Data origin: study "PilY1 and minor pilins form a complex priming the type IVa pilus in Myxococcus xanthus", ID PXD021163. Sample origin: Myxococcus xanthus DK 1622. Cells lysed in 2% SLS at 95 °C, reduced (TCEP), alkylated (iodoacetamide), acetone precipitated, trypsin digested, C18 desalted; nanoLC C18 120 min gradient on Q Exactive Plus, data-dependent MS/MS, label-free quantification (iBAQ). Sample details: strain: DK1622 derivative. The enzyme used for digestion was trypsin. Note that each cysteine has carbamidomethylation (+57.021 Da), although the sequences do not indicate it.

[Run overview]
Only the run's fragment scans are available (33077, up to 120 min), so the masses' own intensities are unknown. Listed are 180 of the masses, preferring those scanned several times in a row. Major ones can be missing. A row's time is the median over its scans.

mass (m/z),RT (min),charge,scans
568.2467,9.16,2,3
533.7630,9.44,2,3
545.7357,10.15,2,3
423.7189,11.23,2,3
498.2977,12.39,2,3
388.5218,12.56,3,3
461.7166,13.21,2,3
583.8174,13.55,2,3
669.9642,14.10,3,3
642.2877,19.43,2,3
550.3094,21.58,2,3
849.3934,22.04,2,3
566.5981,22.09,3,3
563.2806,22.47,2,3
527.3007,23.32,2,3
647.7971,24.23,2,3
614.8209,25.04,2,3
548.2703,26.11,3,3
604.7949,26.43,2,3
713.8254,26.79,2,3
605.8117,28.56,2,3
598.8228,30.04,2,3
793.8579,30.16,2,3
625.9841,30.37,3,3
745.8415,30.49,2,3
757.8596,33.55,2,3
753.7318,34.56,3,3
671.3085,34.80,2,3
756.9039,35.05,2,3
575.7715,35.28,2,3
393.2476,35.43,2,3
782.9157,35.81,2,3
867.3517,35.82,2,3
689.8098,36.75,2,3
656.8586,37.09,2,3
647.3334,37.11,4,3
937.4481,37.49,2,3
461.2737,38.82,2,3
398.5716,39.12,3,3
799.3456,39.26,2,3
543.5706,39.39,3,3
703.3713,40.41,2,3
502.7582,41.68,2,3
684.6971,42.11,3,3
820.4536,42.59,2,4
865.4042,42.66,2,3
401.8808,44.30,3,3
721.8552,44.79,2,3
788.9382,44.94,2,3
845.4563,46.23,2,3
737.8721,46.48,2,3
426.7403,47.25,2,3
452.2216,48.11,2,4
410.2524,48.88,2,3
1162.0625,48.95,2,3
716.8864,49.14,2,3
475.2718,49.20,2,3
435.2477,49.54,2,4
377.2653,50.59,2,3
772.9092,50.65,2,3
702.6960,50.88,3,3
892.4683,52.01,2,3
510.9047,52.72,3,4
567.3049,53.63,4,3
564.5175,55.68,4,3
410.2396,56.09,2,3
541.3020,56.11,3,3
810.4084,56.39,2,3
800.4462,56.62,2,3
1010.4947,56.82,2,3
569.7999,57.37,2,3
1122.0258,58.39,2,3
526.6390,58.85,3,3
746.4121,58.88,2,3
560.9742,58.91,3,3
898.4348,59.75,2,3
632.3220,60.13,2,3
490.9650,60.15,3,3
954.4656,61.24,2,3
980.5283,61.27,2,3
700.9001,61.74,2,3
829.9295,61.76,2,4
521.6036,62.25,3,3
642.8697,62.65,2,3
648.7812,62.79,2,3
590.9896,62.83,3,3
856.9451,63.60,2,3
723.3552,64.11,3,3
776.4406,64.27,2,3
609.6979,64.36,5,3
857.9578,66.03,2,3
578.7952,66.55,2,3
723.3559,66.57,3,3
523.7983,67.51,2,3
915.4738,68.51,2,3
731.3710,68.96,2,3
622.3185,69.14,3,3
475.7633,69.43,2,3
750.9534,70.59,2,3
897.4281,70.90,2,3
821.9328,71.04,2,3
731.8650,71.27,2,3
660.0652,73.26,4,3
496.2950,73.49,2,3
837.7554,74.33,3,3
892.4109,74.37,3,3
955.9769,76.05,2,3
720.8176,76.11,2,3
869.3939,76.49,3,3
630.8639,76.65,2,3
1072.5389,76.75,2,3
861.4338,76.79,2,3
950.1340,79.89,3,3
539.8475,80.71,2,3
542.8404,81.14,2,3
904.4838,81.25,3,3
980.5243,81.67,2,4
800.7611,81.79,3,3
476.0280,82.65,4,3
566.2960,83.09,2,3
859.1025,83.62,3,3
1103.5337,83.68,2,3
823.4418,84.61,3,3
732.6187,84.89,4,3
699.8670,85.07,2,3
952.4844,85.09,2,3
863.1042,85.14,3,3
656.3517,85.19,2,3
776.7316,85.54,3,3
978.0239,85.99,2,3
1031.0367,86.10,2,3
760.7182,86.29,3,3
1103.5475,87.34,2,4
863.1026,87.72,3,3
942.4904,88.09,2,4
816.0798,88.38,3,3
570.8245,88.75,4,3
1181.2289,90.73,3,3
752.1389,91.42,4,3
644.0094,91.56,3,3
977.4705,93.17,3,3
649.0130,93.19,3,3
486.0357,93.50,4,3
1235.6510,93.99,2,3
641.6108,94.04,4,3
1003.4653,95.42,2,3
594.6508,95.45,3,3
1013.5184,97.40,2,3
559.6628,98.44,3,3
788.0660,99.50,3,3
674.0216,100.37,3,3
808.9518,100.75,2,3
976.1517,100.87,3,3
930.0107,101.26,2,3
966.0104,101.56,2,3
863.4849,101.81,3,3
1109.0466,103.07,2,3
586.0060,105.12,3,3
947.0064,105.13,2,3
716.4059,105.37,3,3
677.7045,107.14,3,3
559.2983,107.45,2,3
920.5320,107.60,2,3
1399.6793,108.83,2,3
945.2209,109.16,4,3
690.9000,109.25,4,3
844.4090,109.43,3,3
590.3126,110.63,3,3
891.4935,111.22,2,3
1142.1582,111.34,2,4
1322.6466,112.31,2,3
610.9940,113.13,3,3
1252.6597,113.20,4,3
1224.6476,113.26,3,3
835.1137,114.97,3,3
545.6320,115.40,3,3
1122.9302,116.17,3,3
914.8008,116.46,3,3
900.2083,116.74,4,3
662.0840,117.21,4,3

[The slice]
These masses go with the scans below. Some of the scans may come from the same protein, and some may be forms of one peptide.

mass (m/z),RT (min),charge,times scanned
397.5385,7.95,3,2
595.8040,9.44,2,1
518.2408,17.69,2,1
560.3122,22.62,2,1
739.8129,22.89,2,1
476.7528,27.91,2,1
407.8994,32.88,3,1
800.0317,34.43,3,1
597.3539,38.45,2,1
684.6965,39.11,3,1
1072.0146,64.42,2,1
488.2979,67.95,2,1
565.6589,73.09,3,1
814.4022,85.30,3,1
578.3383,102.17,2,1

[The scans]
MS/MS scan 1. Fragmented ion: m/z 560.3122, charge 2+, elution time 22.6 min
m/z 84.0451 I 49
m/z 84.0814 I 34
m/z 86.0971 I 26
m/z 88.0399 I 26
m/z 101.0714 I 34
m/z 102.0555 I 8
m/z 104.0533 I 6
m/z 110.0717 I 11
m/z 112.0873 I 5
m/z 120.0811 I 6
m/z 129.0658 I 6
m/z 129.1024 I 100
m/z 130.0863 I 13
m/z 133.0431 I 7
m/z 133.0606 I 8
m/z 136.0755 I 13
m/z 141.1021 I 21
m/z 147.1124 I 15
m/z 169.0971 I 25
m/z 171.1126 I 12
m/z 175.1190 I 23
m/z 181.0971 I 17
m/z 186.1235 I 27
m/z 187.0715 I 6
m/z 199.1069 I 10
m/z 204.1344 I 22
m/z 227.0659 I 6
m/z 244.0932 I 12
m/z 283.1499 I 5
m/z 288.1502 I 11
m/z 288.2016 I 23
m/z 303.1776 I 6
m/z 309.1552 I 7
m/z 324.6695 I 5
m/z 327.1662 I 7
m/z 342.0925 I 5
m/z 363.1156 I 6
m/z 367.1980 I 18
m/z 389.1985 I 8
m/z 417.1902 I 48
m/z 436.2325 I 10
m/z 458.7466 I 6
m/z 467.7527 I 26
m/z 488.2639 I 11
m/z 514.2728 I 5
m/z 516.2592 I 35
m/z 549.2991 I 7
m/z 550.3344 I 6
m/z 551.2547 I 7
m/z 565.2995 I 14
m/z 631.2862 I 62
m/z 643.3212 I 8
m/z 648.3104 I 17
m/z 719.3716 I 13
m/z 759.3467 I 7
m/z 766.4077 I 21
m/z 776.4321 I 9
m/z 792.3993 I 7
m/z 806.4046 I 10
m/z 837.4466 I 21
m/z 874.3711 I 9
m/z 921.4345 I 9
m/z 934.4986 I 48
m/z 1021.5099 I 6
Fragment matches: 175.1190 -> y1 | 550.3344 -> y4 | 766.4077 -> y6 | 837.4466 -> y7 | 934.4986 -> y8 | 467.7527 -> y8²⁺ | 186.1235 -> b2 | 458.7466 -> y8-H2O²⁺ | 169.0971 -> b2-NH3 | 84.0451 -> imm E-H2O | 84.0814 -> imm K-NH3 | 86.0971 -> imm L/I | 102.0555 -> imm E | 112.0873 -> imm R-NH3 | 136.0755 -> imm Y
Suggested sequence: GKPASEYLVR
Confidence: very strong, 99%

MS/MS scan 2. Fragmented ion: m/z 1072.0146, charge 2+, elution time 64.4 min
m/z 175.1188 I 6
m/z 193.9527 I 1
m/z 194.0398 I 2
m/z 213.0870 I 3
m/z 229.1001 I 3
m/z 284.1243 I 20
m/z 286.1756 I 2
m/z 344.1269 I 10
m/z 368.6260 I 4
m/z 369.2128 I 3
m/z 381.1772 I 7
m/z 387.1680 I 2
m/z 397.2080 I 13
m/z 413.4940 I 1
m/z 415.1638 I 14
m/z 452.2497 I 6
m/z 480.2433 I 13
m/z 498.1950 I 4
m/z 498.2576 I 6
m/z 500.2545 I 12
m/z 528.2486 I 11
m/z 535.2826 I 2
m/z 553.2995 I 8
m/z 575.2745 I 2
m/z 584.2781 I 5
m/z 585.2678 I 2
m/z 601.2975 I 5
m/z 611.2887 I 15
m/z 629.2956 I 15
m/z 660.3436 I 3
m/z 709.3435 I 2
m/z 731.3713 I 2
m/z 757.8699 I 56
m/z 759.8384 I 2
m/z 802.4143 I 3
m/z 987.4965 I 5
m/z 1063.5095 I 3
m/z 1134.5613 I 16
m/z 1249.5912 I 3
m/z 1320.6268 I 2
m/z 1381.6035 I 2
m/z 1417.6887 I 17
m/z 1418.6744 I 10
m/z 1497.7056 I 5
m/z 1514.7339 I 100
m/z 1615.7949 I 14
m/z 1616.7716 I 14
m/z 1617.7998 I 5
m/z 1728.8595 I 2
Fragment matches: 175.1188 -> y1 | 660.3436 -> y6 | 731.3713 -> y7 | 802.4143 -> y8 | 987.4965 -> y10 | 1134.5613 -> y11 | 1249.5912 -> y12 | 1320.6268 -> y13 | 1417.6887 -> y14 | 709.3435 -> y14²⁺ | 1514.7339 -> y15 | 757.8699 -> y15²⁺ | 1728.8595 -> y17 | 229.1001 -> b2 | 344.1269 -> b3 | 415.1638 -> b4 | 528.2486 -> b5 | 629.2956 -> b6 | 1497.7056 -> y15-NH3 | 611.2887 -> b6-H2O | 387.1680 -> a4 | 500.2545 -> a5 | 601.2975 -> a6 | 1063.5095 -> parent-NH3²⁺ | 213.0870 -> internal PD | 284.1243 -> internal PDA | 286.1756 -> internal ALT | 381.1772 -> internal PPAD | 397.2080 -> internal PDAL | 498.2576 -> internal PDALT | 585.2678 -> internal PPADFG
Suggested sequence: MPDALTPPADFGQAAGQATQR
Confidence: very strong, 99%

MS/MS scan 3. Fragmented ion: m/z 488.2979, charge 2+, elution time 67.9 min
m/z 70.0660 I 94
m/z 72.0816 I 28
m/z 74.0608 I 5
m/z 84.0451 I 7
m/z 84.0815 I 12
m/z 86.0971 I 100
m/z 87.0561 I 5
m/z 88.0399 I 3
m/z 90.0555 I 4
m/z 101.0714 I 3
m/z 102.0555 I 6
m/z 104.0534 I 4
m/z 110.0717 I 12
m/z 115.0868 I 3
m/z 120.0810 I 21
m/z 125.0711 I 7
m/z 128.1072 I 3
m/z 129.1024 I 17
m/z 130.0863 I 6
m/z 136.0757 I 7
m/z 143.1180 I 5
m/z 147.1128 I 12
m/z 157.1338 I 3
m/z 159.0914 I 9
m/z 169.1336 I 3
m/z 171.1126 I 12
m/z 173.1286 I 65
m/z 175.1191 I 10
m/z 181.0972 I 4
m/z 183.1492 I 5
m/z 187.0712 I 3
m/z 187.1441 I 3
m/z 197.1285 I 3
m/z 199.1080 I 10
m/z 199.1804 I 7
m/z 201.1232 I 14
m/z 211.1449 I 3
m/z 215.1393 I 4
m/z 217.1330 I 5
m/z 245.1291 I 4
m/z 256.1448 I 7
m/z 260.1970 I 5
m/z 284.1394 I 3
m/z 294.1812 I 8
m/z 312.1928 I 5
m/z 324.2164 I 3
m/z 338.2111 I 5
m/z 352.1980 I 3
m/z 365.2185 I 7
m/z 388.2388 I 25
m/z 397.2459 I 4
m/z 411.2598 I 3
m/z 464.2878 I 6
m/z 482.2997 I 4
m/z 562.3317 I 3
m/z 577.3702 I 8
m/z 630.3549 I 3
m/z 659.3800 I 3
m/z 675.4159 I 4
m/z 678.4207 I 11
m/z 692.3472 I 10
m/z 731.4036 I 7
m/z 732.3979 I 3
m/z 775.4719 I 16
Fragment matches: 147.1128 -> y1 | 294.1812 -> y2 | 365.2185 -> y3 | 464.2878 -> y4 | 577.3702 -> y5 | 678.4207 -> y6 | 775.4719 -> y7 | 388.2388 -> y7²⁺ | 201.1232 -> b2 | 129.1024 -> y1-H2O | 130.0863 -> y1-NH3 | 173.1286 -> a2 | 143.1180 -> internal VA-CO | 171.1126 -> internal VA | 181.0972 -> internal PT-H2O | 183.1492 -> internal IP-CO | 187.1441 -> internal TL-CO | 197.1285 -> internal TL-H2O | 199.1080 -> internal PT | 211.1449 -> internal IP | 215.1393 -> internal TL | 312.1928 -> internal IPT | 411.2598 -> internal PTLV | 482.2997 -> internal PTLVA | 70.0660 -> imm P | 72.0816 -> imm V | 74.0608 -> imm T | 84.0815 -> imm K-NH3 | 86.0971 -> imm L/I | 120.0810 -> imm F
Suggested sequence: SIPTLVAFK
Confidence: very strong, 99%

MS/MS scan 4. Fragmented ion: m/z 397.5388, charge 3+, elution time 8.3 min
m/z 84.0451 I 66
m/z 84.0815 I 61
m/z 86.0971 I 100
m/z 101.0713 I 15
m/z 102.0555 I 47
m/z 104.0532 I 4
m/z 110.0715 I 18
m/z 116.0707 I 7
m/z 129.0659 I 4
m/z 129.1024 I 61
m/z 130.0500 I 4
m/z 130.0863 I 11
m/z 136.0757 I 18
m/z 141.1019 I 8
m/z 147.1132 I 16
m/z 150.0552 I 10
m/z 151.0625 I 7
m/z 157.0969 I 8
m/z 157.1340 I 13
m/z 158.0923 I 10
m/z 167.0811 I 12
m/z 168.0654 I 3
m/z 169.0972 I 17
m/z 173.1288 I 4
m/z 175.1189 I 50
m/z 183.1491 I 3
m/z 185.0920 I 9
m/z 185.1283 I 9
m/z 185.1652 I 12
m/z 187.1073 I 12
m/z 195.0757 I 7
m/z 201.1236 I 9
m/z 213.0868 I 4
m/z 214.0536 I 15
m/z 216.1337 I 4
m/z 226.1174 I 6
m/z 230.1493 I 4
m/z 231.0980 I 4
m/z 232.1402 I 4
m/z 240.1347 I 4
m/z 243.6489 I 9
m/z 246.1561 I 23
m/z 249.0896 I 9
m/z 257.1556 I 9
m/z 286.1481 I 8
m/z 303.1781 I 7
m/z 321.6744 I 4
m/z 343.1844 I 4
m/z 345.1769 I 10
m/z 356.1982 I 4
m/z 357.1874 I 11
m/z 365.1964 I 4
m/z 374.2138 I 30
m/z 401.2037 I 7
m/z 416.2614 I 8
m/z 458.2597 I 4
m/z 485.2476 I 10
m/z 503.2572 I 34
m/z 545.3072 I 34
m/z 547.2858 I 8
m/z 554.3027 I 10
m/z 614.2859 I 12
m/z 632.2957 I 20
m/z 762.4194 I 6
Fragment matches: 175.1189 -> y1 | 246.1561 -> y2 | 374.2138 -> y3 | 503.2572 -> y4 | 632.2957 -> y5 | 230.1493 -> b2 | 345.1769 -> b3 | 458.2597 -> b4 | 158.0923 -> y1-NH3 | 357.1874 -> y3-NH3 | 485.2476 -> y4-H2O | 614.2859 -> y5-H2O | 84.0451 -> imm E-H2O | 84.0815 -> imm K-NH3 | 86.0971 -> imm L/I | 101.0713 -> imm Q | 102.0555 -> imm E
Suggested sequence: TKDLTEEQAR
Confidence: very strong, 99%

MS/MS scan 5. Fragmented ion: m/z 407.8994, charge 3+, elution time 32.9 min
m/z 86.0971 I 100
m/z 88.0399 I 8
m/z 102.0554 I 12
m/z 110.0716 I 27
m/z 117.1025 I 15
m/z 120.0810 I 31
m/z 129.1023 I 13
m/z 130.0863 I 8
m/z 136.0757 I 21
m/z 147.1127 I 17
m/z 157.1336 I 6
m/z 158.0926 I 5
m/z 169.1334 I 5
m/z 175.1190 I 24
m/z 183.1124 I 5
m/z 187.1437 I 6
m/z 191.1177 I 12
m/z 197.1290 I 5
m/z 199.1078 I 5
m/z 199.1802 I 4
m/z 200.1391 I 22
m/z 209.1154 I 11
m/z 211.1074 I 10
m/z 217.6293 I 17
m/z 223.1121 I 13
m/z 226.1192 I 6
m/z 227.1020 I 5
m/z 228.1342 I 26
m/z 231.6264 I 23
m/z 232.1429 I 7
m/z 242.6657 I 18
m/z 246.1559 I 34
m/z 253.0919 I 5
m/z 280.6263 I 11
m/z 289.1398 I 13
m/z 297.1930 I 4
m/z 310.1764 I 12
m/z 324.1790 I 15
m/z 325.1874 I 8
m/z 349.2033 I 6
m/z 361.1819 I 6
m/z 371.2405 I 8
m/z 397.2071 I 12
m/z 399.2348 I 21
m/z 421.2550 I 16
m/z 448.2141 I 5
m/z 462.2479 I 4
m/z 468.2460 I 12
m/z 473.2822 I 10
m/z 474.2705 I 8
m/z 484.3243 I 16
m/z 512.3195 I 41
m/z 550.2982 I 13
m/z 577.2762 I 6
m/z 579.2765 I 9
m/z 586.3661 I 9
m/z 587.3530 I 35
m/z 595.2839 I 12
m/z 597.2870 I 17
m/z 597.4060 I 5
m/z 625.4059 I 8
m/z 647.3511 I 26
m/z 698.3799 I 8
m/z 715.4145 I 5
Fragment matches: 147.1127 -> y1 | 310.1764 -> y2 | 397.2071 -> y3 | 199.1078 -> y3²⁺ | 468.2460 -> y4 | 597.2870 -> y5 | 399.2348 -> b3 | 512.3195 -> b4 | 625.4059 -> b5 | 129.1023 -> y1-H2O | 130.0863 -> y1-NH3 | 579.2765 -> y5-H2O | 191.1177 -> b3-H2O²⁺ | 371.2405 -> a3 | 484.3243 -> a4 | 597.4060 -> a5 | 86.0971 -> imm L/I | 102.0554 -> imm E | 136.0757 -> imm Y
Suggested sequence: IREIIEASYK
Confidence: very strong, 99%

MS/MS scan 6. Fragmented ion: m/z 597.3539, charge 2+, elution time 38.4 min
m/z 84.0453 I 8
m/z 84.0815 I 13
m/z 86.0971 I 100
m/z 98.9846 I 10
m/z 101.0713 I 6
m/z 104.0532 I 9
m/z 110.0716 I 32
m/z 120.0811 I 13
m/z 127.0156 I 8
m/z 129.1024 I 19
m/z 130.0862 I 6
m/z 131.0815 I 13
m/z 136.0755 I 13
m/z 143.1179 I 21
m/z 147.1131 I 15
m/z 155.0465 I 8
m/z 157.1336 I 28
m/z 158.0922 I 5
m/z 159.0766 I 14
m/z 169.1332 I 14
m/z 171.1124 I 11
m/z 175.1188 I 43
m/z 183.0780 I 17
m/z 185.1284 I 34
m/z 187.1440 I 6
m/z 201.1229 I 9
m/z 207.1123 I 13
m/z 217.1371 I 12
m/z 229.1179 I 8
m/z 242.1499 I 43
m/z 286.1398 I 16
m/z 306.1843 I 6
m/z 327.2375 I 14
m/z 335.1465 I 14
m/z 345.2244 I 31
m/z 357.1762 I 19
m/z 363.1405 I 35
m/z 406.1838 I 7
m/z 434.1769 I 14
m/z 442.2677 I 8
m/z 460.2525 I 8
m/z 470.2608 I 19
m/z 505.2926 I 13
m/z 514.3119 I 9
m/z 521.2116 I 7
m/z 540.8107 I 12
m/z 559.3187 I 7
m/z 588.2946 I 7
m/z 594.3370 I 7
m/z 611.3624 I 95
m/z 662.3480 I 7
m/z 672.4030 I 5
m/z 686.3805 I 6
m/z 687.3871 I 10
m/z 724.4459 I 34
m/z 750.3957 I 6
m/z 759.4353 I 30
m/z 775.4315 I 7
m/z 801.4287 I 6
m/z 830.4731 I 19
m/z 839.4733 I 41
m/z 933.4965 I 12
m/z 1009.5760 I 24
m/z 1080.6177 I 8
Fragment matches: 175.1188 -> y1 | 514.3119 -> y4 | 611.3624 -> y5 | 306.1843 -> y5²⁺ | 724.4459 -> y6 | 839.4733 -> y7 | 1009.5760 -> y9 | 505.2926 -> y9²⁺ | 1080.6177 -> y10 | 540.8107 -> y10²⁺ | 185.1284 -> b2 | 242.1499 -> b3 | 470.2608 -> b5 | 158.0922 -> y1-NH3 | 594.3370 -> y5-NH3 | 759.4353 -> b8-H2O | 157.1336 -> a2 | 442.2677 -> a5 | 143.1179 -> internal GI-CO | 171.1124 -> internal GI | 201.1229 -> internal ID-CO | 229.1179 -> internal ID | 286.1398 -> internal GID | 357.1762 -> internal AGID | 84.0815 -> imm K-NH3 | 86.0971 -> imm L/I
Suggested sequence: IAGIDLPPNKR
Confidence: very strong, 99%

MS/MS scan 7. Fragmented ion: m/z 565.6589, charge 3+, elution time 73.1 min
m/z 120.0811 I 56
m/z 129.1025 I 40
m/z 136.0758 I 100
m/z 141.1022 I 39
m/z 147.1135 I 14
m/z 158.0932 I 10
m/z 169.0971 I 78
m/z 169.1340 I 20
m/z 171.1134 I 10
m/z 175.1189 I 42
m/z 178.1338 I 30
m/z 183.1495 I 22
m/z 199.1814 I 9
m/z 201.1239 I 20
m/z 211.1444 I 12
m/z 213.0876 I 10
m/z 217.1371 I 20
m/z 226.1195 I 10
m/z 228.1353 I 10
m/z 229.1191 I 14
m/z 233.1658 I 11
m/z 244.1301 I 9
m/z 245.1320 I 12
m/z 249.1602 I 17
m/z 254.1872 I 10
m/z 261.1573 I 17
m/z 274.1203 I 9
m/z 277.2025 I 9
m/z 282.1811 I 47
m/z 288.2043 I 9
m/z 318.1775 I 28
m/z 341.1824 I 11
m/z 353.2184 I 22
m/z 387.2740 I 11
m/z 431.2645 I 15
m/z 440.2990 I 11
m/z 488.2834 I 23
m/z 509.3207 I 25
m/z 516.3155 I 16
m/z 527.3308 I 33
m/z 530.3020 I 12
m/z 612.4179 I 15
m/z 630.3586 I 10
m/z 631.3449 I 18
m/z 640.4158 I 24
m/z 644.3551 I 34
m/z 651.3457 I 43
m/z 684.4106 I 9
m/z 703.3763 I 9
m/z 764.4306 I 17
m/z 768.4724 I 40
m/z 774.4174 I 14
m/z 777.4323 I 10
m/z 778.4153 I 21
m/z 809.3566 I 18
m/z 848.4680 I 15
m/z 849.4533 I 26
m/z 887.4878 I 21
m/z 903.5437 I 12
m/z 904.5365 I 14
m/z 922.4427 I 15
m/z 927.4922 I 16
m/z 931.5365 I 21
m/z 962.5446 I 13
Fragment matches: 147.1135 -> y1 | 261.1573 -> y2 | 318.1775 -> y3 | 431.2645 -> y4 | 488.2834 -> y5 | 651.3457 -> y6 | 764.4306 -> y7 | 927.4922 -> y8 | 440.2990 -> b4 | 527.3308 -> b5 | 640.4158 -> b6 | 768.4724 -> b7 | 931.5365 -> b8 | 129.1025 -> y1-H2O | 244.1301 -> y2-NH3 | 509.3207 -> b5-H2O | 612.4179 -> a6 | 903.5437 -> a8 | 228.1353 -> internal GIG | 136.0758 -> imm Y
Suggested sequence: RAVISLQYIYGIGNK
Confidence: very strong, 99%

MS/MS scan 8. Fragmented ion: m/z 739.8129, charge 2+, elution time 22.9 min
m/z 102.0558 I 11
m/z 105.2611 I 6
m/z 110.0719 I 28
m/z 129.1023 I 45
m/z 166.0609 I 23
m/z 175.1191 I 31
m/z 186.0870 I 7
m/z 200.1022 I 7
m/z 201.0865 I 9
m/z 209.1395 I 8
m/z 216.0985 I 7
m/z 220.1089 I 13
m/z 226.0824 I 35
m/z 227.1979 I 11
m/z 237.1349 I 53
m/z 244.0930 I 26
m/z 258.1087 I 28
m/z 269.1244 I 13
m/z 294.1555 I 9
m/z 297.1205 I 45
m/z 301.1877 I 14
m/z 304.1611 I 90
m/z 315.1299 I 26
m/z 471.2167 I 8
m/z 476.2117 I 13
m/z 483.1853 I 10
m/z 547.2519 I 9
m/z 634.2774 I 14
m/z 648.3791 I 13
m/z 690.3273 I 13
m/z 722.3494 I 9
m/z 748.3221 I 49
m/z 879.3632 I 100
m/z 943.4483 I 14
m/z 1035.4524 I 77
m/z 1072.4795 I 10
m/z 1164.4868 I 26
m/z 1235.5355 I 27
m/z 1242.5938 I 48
Fragment matches: 175.1191 -> y1 | 304.1611 -> y2 | 476.2117 -> y4 | 547.2519 -> y5 | 634.2774 -> y6 | 748.3221 -> y7 | 879.3632 -> y8 | 1035.4524 -> y10 | 1164.4868 -> y11 | 1235.5355 -> y12 | 244.0930 -> b2 | 315.1299 -> b3 | 226.0824 -> b2-H2O | 297.1205 -> b3-H2O | 483.1853 -> b5-H2O | 102.0558 -> a1 | 216.0985 -> a2 | 186.0870 -> internal NA | 201.0865 -> internal AE | 258.1087 -> internal AEG
Suggested sequence: ENAEGVMNSAGDER
Confidence: very strong, 99%

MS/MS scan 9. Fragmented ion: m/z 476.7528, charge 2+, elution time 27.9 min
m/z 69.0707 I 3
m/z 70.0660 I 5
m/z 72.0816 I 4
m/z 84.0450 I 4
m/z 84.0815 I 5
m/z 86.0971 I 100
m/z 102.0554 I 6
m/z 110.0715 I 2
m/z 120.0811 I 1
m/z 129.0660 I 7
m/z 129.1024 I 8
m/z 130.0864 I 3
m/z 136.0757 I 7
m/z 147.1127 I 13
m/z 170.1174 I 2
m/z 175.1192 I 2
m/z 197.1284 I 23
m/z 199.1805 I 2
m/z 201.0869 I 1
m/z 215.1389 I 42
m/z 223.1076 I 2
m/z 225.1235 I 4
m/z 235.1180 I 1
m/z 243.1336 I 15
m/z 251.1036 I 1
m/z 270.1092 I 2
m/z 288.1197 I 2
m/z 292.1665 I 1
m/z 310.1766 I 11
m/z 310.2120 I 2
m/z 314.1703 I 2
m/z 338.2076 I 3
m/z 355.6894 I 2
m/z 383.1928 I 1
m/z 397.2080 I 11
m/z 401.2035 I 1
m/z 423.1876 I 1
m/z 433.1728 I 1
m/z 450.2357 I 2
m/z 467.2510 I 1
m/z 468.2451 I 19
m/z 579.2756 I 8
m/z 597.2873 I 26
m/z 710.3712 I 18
Against scan 5, this peptide measures about 269.19 Da lighter. The peaks in common include that scan's y1, y2, y3, y4 and y5. Shifted by that mass: scan 5's b4 to 243.1336 (b2 here).
Fragment matches: 147.1127 -> y1 | 310.1766 -> y2 | 397.2080 -> y3 | 468.2451 -> y4 | 597.2873 -> y5 | 710.3712 -> y6 | 355.6894 -> y6²⁺ | 243.1336 -> b2 | 129.1024 -> y1-H2O | 130.0864 -> y1-NH3 | 292.1665 -> y2-H2O | 450.2357 -> y4-H2O | 579.2756 -> y5-H2O | 225.1235 -> b2-H2O | 338.2076 -> b3-H2O | 467.2510 -> b4-H2O | 102.0554 -> a1 | 215.1389 -> a2 | 201.0869 -> internal EA | 223.1076 -> internal SY-CO | 251.1036 -> internal SY | 270.1092 -> internal EAS-H2O | 288.1197 -> internal EAS | 314.1703 -> internal IEA | 401.2035 -> internal IEAS | 84.0450 -> imm E-H2O | 84.0815 -> imm K-NH3 | 86.0971 -> imm L/I | 136.0757 -> imm Y
Suggested sequence: EIIEASYK
Confidence: very strong, 99%

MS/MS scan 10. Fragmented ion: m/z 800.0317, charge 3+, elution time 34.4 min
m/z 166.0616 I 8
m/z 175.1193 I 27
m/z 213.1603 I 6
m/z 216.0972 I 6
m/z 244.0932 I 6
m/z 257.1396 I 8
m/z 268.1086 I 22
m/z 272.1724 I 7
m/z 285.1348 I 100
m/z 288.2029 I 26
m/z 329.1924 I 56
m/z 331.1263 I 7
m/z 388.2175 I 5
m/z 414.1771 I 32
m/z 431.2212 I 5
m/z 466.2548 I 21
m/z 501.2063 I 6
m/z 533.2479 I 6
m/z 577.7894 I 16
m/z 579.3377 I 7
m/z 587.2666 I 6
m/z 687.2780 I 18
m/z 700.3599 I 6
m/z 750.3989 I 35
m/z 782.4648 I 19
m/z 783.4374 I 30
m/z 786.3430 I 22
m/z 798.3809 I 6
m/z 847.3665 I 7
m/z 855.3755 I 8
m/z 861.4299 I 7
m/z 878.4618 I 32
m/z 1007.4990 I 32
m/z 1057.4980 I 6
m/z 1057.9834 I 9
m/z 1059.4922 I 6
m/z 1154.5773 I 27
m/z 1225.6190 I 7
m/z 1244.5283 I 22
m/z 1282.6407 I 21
Fragment matches: 175.1193 -> y1 | 272.1724 -> y2 | 329.1924 -> y3 | 466.2548 -> y4 | 579.3377 -> y5 | 750.3989 -> y7 | 878.4618 -> y8 | 1007.4990 -> y9 | 1154.5773 -> y10 | 577.7894 -> y10²⁺ | 1225.6190 -> y11 | 1282.6407 -> y12 | 1057.4980 -> y20²⁺ | 285.1348 -> b2 | 414.1771 -> b3 | 501.2063 -> b4 | 687.2780 -> b6 | 786.3430 -> b7 | 1244.5283 -> b12 | 861.4299 -> y8-NH3 | 431.2212 -> y8-NH3²⁺ | 855.3755 -> b8-H2O | 257.1396 -> a2 | 216.0972 -> internal SQ | 244.0932 -> internal QD | 331.1263 -> internal SQD
Suggested sequence: FHESGEVSQDGAFEQGNLHGPR
Confidence: very strong, 99%

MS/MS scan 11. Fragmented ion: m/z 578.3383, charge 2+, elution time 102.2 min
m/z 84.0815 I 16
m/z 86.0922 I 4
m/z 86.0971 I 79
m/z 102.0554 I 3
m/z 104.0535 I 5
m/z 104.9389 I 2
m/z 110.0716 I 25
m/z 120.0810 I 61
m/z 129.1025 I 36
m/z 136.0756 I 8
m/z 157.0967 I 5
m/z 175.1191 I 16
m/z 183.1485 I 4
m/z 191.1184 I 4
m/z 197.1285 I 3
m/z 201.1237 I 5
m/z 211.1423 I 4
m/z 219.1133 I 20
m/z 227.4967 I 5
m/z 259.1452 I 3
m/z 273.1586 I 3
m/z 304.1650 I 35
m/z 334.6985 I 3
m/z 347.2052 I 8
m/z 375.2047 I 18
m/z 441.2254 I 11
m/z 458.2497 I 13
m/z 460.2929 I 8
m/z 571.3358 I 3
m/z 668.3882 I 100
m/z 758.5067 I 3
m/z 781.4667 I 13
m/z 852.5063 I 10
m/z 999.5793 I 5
Fragment matches: 175.1191 -> y1 | 458.2497 -> y3 | 571.3358 -> y4 | 668.3882 -> y5 | 334.6985 -> y5²⁺ | 781.4667 -> y6 | 852.5063 -> y7 | 999.5793 -> y8 | 157.0967 -> b2 | 304.1650 -> b3 | 375.2047 -> b4 | 441.2254 -> y3-NH3 | 129.1025 -> a2 | 347.2052 -> a4 | 183.1485 -> internal LP-CO | 191.1184 -> internal FA-CO | 211.1423 -> internal LP | 219.1133 -> internal FA | 86.0971 -> imm L/I | 120.0810 -> imm F
Suggested sequence: GVFALPLPWR
Confidence: very strong, 99%

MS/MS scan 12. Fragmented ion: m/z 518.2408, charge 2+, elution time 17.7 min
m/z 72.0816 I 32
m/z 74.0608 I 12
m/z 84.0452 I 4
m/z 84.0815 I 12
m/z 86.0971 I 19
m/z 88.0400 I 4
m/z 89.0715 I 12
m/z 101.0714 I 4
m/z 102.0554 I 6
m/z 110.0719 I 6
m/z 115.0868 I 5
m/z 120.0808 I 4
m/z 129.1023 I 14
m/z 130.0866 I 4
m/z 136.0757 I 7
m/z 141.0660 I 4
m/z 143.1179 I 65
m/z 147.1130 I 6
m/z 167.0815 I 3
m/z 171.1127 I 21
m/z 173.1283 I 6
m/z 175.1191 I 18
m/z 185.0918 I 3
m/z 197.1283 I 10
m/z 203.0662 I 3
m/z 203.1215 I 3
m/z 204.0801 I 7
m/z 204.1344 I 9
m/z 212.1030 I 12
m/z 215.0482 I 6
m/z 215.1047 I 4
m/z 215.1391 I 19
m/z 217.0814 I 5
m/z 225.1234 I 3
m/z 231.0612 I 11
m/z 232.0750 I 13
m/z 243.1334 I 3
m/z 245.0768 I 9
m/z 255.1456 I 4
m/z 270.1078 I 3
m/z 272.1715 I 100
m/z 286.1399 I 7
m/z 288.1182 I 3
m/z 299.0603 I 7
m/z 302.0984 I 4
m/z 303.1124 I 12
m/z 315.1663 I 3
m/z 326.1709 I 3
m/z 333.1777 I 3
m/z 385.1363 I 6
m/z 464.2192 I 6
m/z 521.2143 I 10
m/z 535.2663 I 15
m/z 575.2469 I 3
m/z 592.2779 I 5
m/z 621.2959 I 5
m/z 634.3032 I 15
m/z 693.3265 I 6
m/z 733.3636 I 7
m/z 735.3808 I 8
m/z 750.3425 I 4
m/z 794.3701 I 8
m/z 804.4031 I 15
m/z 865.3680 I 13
Fragment matches: 175.1191 -> y1 | 272.1715 -> y2 | 621.2959 -> y5 | 750.3425 -> y6 | 865.3680 -> y7 | 171.1127 -> b2 | 286.1399 -> b3 | 255.1456 -> y2-NH3 | 143.1179 -> a2 | 215.1047 -> internal VD | 217.0814 -> internal DE-CO | 245.0768 -> internal DE | 72.0816 -> imm V | 84.0452 -> imm E-H2O | 88.0400 -> imm D | 102.0554 -> imm E | 136.0757 -> imm Y
Suggested sequence: AVDEYADPR
Confidence: very strong, 99%

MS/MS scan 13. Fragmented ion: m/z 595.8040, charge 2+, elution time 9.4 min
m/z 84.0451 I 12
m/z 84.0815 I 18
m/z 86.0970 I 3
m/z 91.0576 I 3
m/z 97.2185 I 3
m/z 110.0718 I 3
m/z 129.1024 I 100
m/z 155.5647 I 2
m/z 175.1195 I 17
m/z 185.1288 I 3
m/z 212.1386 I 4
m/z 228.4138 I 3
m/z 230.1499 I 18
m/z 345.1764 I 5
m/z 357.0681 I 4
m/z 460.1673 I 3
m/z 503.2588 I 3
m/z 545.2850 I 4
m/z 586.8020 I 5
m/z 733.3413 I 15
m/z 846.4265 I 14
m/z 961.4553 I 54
Same neutral mass as scan 4, at another charge. The peaks in common include scan 4's b2, b3, y1 and y4.
Fragment matches: 175.1195 -> y1 | 503.2588 -> y4 | 733.3413 -> y6 | 846.4265 -> y7 | 961.4553 -> y8 | 545.2850 -> y9²⁺ | 230.1499 -> b2 | 345.1764 -> b3 | 212.1386 -> b2-H2O | 586.8020 -> parent-H2O²⁺ | 84.0451 -> imm E-H2O | 84.0815 -> imm K-NH3 | 86.0970 -> imm L/I
Suggested sequence: TKDLTEEQAR
Confidence: very strong, 99%

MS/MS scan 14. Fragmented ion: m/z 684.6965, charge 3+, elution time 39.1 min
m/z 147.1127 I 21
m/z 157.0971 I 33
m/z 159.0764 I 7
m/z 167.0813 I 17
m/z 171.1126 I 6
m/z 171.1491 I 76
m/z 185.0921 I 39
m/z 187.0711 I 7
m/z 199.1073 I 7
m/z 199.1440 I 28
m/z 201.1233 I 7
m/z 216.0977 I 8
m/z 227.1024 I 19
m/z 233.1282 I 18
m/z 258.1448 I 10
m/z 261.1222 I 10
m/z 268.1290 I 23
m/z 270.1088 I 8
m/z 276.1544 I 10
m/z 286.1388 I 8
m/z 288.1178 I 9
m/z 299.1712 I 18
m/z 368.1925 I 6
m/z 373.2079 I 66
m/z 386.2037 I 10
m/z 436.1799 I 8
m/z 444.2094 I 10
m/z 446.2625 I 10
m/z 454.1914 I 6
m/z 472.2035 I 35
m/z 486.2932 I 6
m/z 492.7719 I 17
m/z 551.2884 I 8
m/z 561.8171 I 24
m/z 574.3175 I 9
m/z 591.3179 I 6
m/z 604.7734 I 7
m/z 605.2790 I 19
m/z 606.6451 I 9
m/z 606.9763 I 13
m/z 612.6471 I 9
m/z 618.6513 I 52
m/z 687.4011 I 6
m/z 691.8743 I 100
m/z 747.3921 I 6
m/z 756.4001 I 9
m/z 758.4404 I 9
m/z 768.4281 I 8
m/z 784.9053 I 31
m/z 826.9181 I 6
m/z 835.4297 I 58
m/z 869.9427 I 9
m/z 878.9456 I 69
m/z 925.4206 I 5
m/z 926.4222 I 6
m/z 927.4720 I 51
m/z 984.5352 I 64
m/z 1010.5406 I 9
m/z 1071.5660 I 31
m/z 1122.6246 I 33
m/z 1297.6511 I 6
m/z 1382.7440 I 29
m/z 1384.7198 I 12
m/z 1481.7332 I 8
Fragment matches: 147.1127 -> y1 | 276.1544 -> y2 | 373.2079 -> y3 | 486.2932 -> y4 | 768.4281 -> y7 | 1122.6246 -> y10 | 561.8171 -> y10²⁺ | 1382.7440 -> y12 | 691.8743 -> y12²⁺ | 756.4001 -> y13²⁺ | 784.9053 -> y14²⁺ | 835.4297 -> y15²⁺ | 878.9456 -> y16²⁺ | 927.4720 -> y17²⁺ | 618.6513 -> y17³⁺ | 199.1440 -> b2 | 258.1448 -> y2-H2O | 747.3921 -> y13-H2O²⁺ | 826.9181 -> y15-NH3²⁺ | 869.9427 -> y16-H2O²⁺ | 171.1491 -> a2 | 157.0971 -> internal PS-CO | 159.0764 -> internal TG | 167.0813 -> internal PS-H2O | 185.0921 -> internal PS | 187.0711 -> internal GE | 199.1073 -> internal PT | 227.1024 -> internal EP | 233.1282 -> internal PY-CO | 261.1222 -> internal PY | 268.1290 -> internal PST-H2O | 270.1088 -> internal TGE-H2O | 286.1388 -> internal PST | 288.1178 -> internal TGE | 472.2035 -> internal PSTGE
Suggested sequence: VVPSTGEPYPTRPANLPEK
Confidence: very strong, 99%
Likely interfering peptide: LGQSPEAIQGIEK (2+), giving 171.1126 -> b2 | 299.1712 -> b3 | 386.2037 -> b4 | 446.2625 -> y4 | 574.3175 -> y5 | 687.4011 -> y6 | 758.4404 -> y7 | 984.5352 -> y9 | 1071.5660 -> y10

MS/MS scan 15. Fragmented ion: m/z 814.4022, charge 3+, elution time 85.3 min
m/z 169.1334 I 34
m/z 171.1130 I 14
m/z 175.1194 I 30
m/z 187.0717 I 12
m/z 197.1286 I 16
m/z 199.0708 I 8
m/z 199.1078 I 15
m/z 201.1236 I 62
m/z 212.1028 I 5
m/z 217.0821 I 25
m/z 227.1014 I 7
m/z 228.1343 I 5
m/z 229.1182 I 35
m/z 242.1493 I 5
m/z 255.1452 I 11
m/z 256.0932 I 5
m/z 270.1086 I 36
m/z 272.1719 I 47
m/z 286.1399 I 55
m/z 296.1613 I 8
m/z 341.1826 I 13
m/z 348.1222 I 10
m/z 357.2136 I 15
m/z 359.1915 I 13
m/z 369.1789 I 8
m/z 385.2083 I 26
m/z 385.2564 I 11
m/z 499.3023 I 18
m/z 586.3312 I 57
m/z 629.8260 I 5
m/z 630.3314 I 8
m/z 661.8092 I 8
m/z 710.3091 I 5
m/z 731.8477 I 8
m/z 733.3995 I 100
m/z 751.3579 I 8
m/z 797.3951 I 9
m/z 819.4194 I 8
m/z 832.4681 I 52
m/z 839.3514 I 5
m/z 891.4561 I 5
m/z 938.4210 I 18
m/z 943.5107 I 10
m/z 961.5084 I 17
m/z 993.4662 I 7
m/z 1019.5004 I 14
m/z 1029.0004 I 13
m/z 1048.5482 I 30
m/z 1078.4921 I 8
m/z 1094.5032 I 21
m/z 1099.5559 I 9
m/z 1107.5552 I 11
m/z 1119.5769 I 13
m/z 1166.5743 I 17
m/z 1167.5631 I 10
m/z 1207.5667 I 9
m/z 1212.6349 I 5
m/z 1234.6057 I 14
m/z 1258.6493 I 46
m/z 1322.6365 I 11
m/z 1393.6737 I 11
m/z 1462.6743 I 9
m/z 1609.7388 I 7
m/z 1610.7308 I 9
Fragment matches: 175.1194 -> y1 | 272.1719 -> y2 | 385.2564 -> y3 | 499.3023 -> y4 | 586.3312 -> y5 | 733.3995 -> y6 | 832.4681 -> y7 | 961.5084 -> y8 | 1048.5482 -> y9 | 1119.5769 -> y10 | 1234.6057 -> y11 | 1029.0004 -> y18²⁺ | 229.1182 -> b2 | 286.1399 -> b3 | 385.2083 -> b4 | 993.4662 -> b9 | 1094.5032 -> b10 | 1322.6365 -> b12 | 661.8092 -> b12²⁺ | 1393.6737 -> b13 | 1609.7388 -> b15 | 255.1452 -> y2-NH3 | 943.5107 -> y8-H2O | 1462.6743 -> b14-H2O | 731.8477 -> b14-H2O²⁺ | 201.1236 -> a2 | 357.2136 -> a4 | 171.1130 -> internal LG | 187.0717 -> internal DA | 199.0708 -> internal SE-H2O | 217.0821 -> internal SE | 228.1343 -> internal VQ | 1610.7308 -> b15 iso1
Suggested sequence: DLGVVQDHETLDASEVFSNLPR
Confidence: very strong, 99%

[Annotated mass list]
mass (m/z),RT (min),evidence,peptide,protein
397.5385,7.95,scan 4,TKDLTEEQAR,rpsM
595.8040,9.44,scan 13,TKDLTEEQAR,rpsM
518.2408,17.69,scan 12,AVDEYADPR,Thioredoxin (Q1DA46)
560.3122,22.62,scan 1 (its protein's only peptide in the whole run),GKPASEYLVR,B3/B4 tRNA-binding domain-containing protein (Q1DEN4) (rests on one peptide)
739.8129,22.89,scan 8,ENAEGVMNSAGDER,Thioredoxin (Q1DA46)
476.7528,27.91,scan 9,EIIEASYK,rpsM
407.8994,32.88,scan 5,IREIIEASYK,rpsM
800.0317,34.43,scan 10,FHESGEVSQDGAFEQGNLHGPR,Thioredoxin (Q1DA46)
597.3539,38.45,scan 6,IAGIDLPPNKR,rpsM
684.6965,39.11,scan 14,VVPSTGEPYPTRPANLPEK,Thioredoxin (Q1DA46)
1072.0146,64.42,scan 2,MPDALTPPADFGQAAGQATQR,Thioredoxin (Q1DA46)
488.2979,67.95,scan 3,SIPTLVAFK,Thioredoxin (Q1DA46)
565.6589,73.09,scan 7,RAVISLQYIYGIGNK,rpsM
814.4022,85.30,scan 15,DLGVVQDHETLDASEVFSNLPR,Thioredoxin (Q1DA46)
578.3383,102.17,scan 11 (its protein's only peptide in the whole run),GVFALPLPWR,UDP-phosphate N-acetylglucosaminyl 1-phosphate transferase (Q1D9Y4) (rests on one peptide)

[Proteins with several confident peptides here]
- Scans 2, 3, 8, 10, 12, 14 and 15: 7 peptides of Thioredoxin (MXAN_2256, Q1DA46). These scans cover residues 73-81, 187-208, 255-273, 326-334, 365-386, 442-455 and 678-698 of its 765 residues.
- Scans 4, 5, 6, 7, 9 and 13: 5 peptides of Small ribosomal subunit protein uS13 (rpsM, Q1D751). These scans cover residues 4-28, 45-54 and 56-65 of its 127 residues.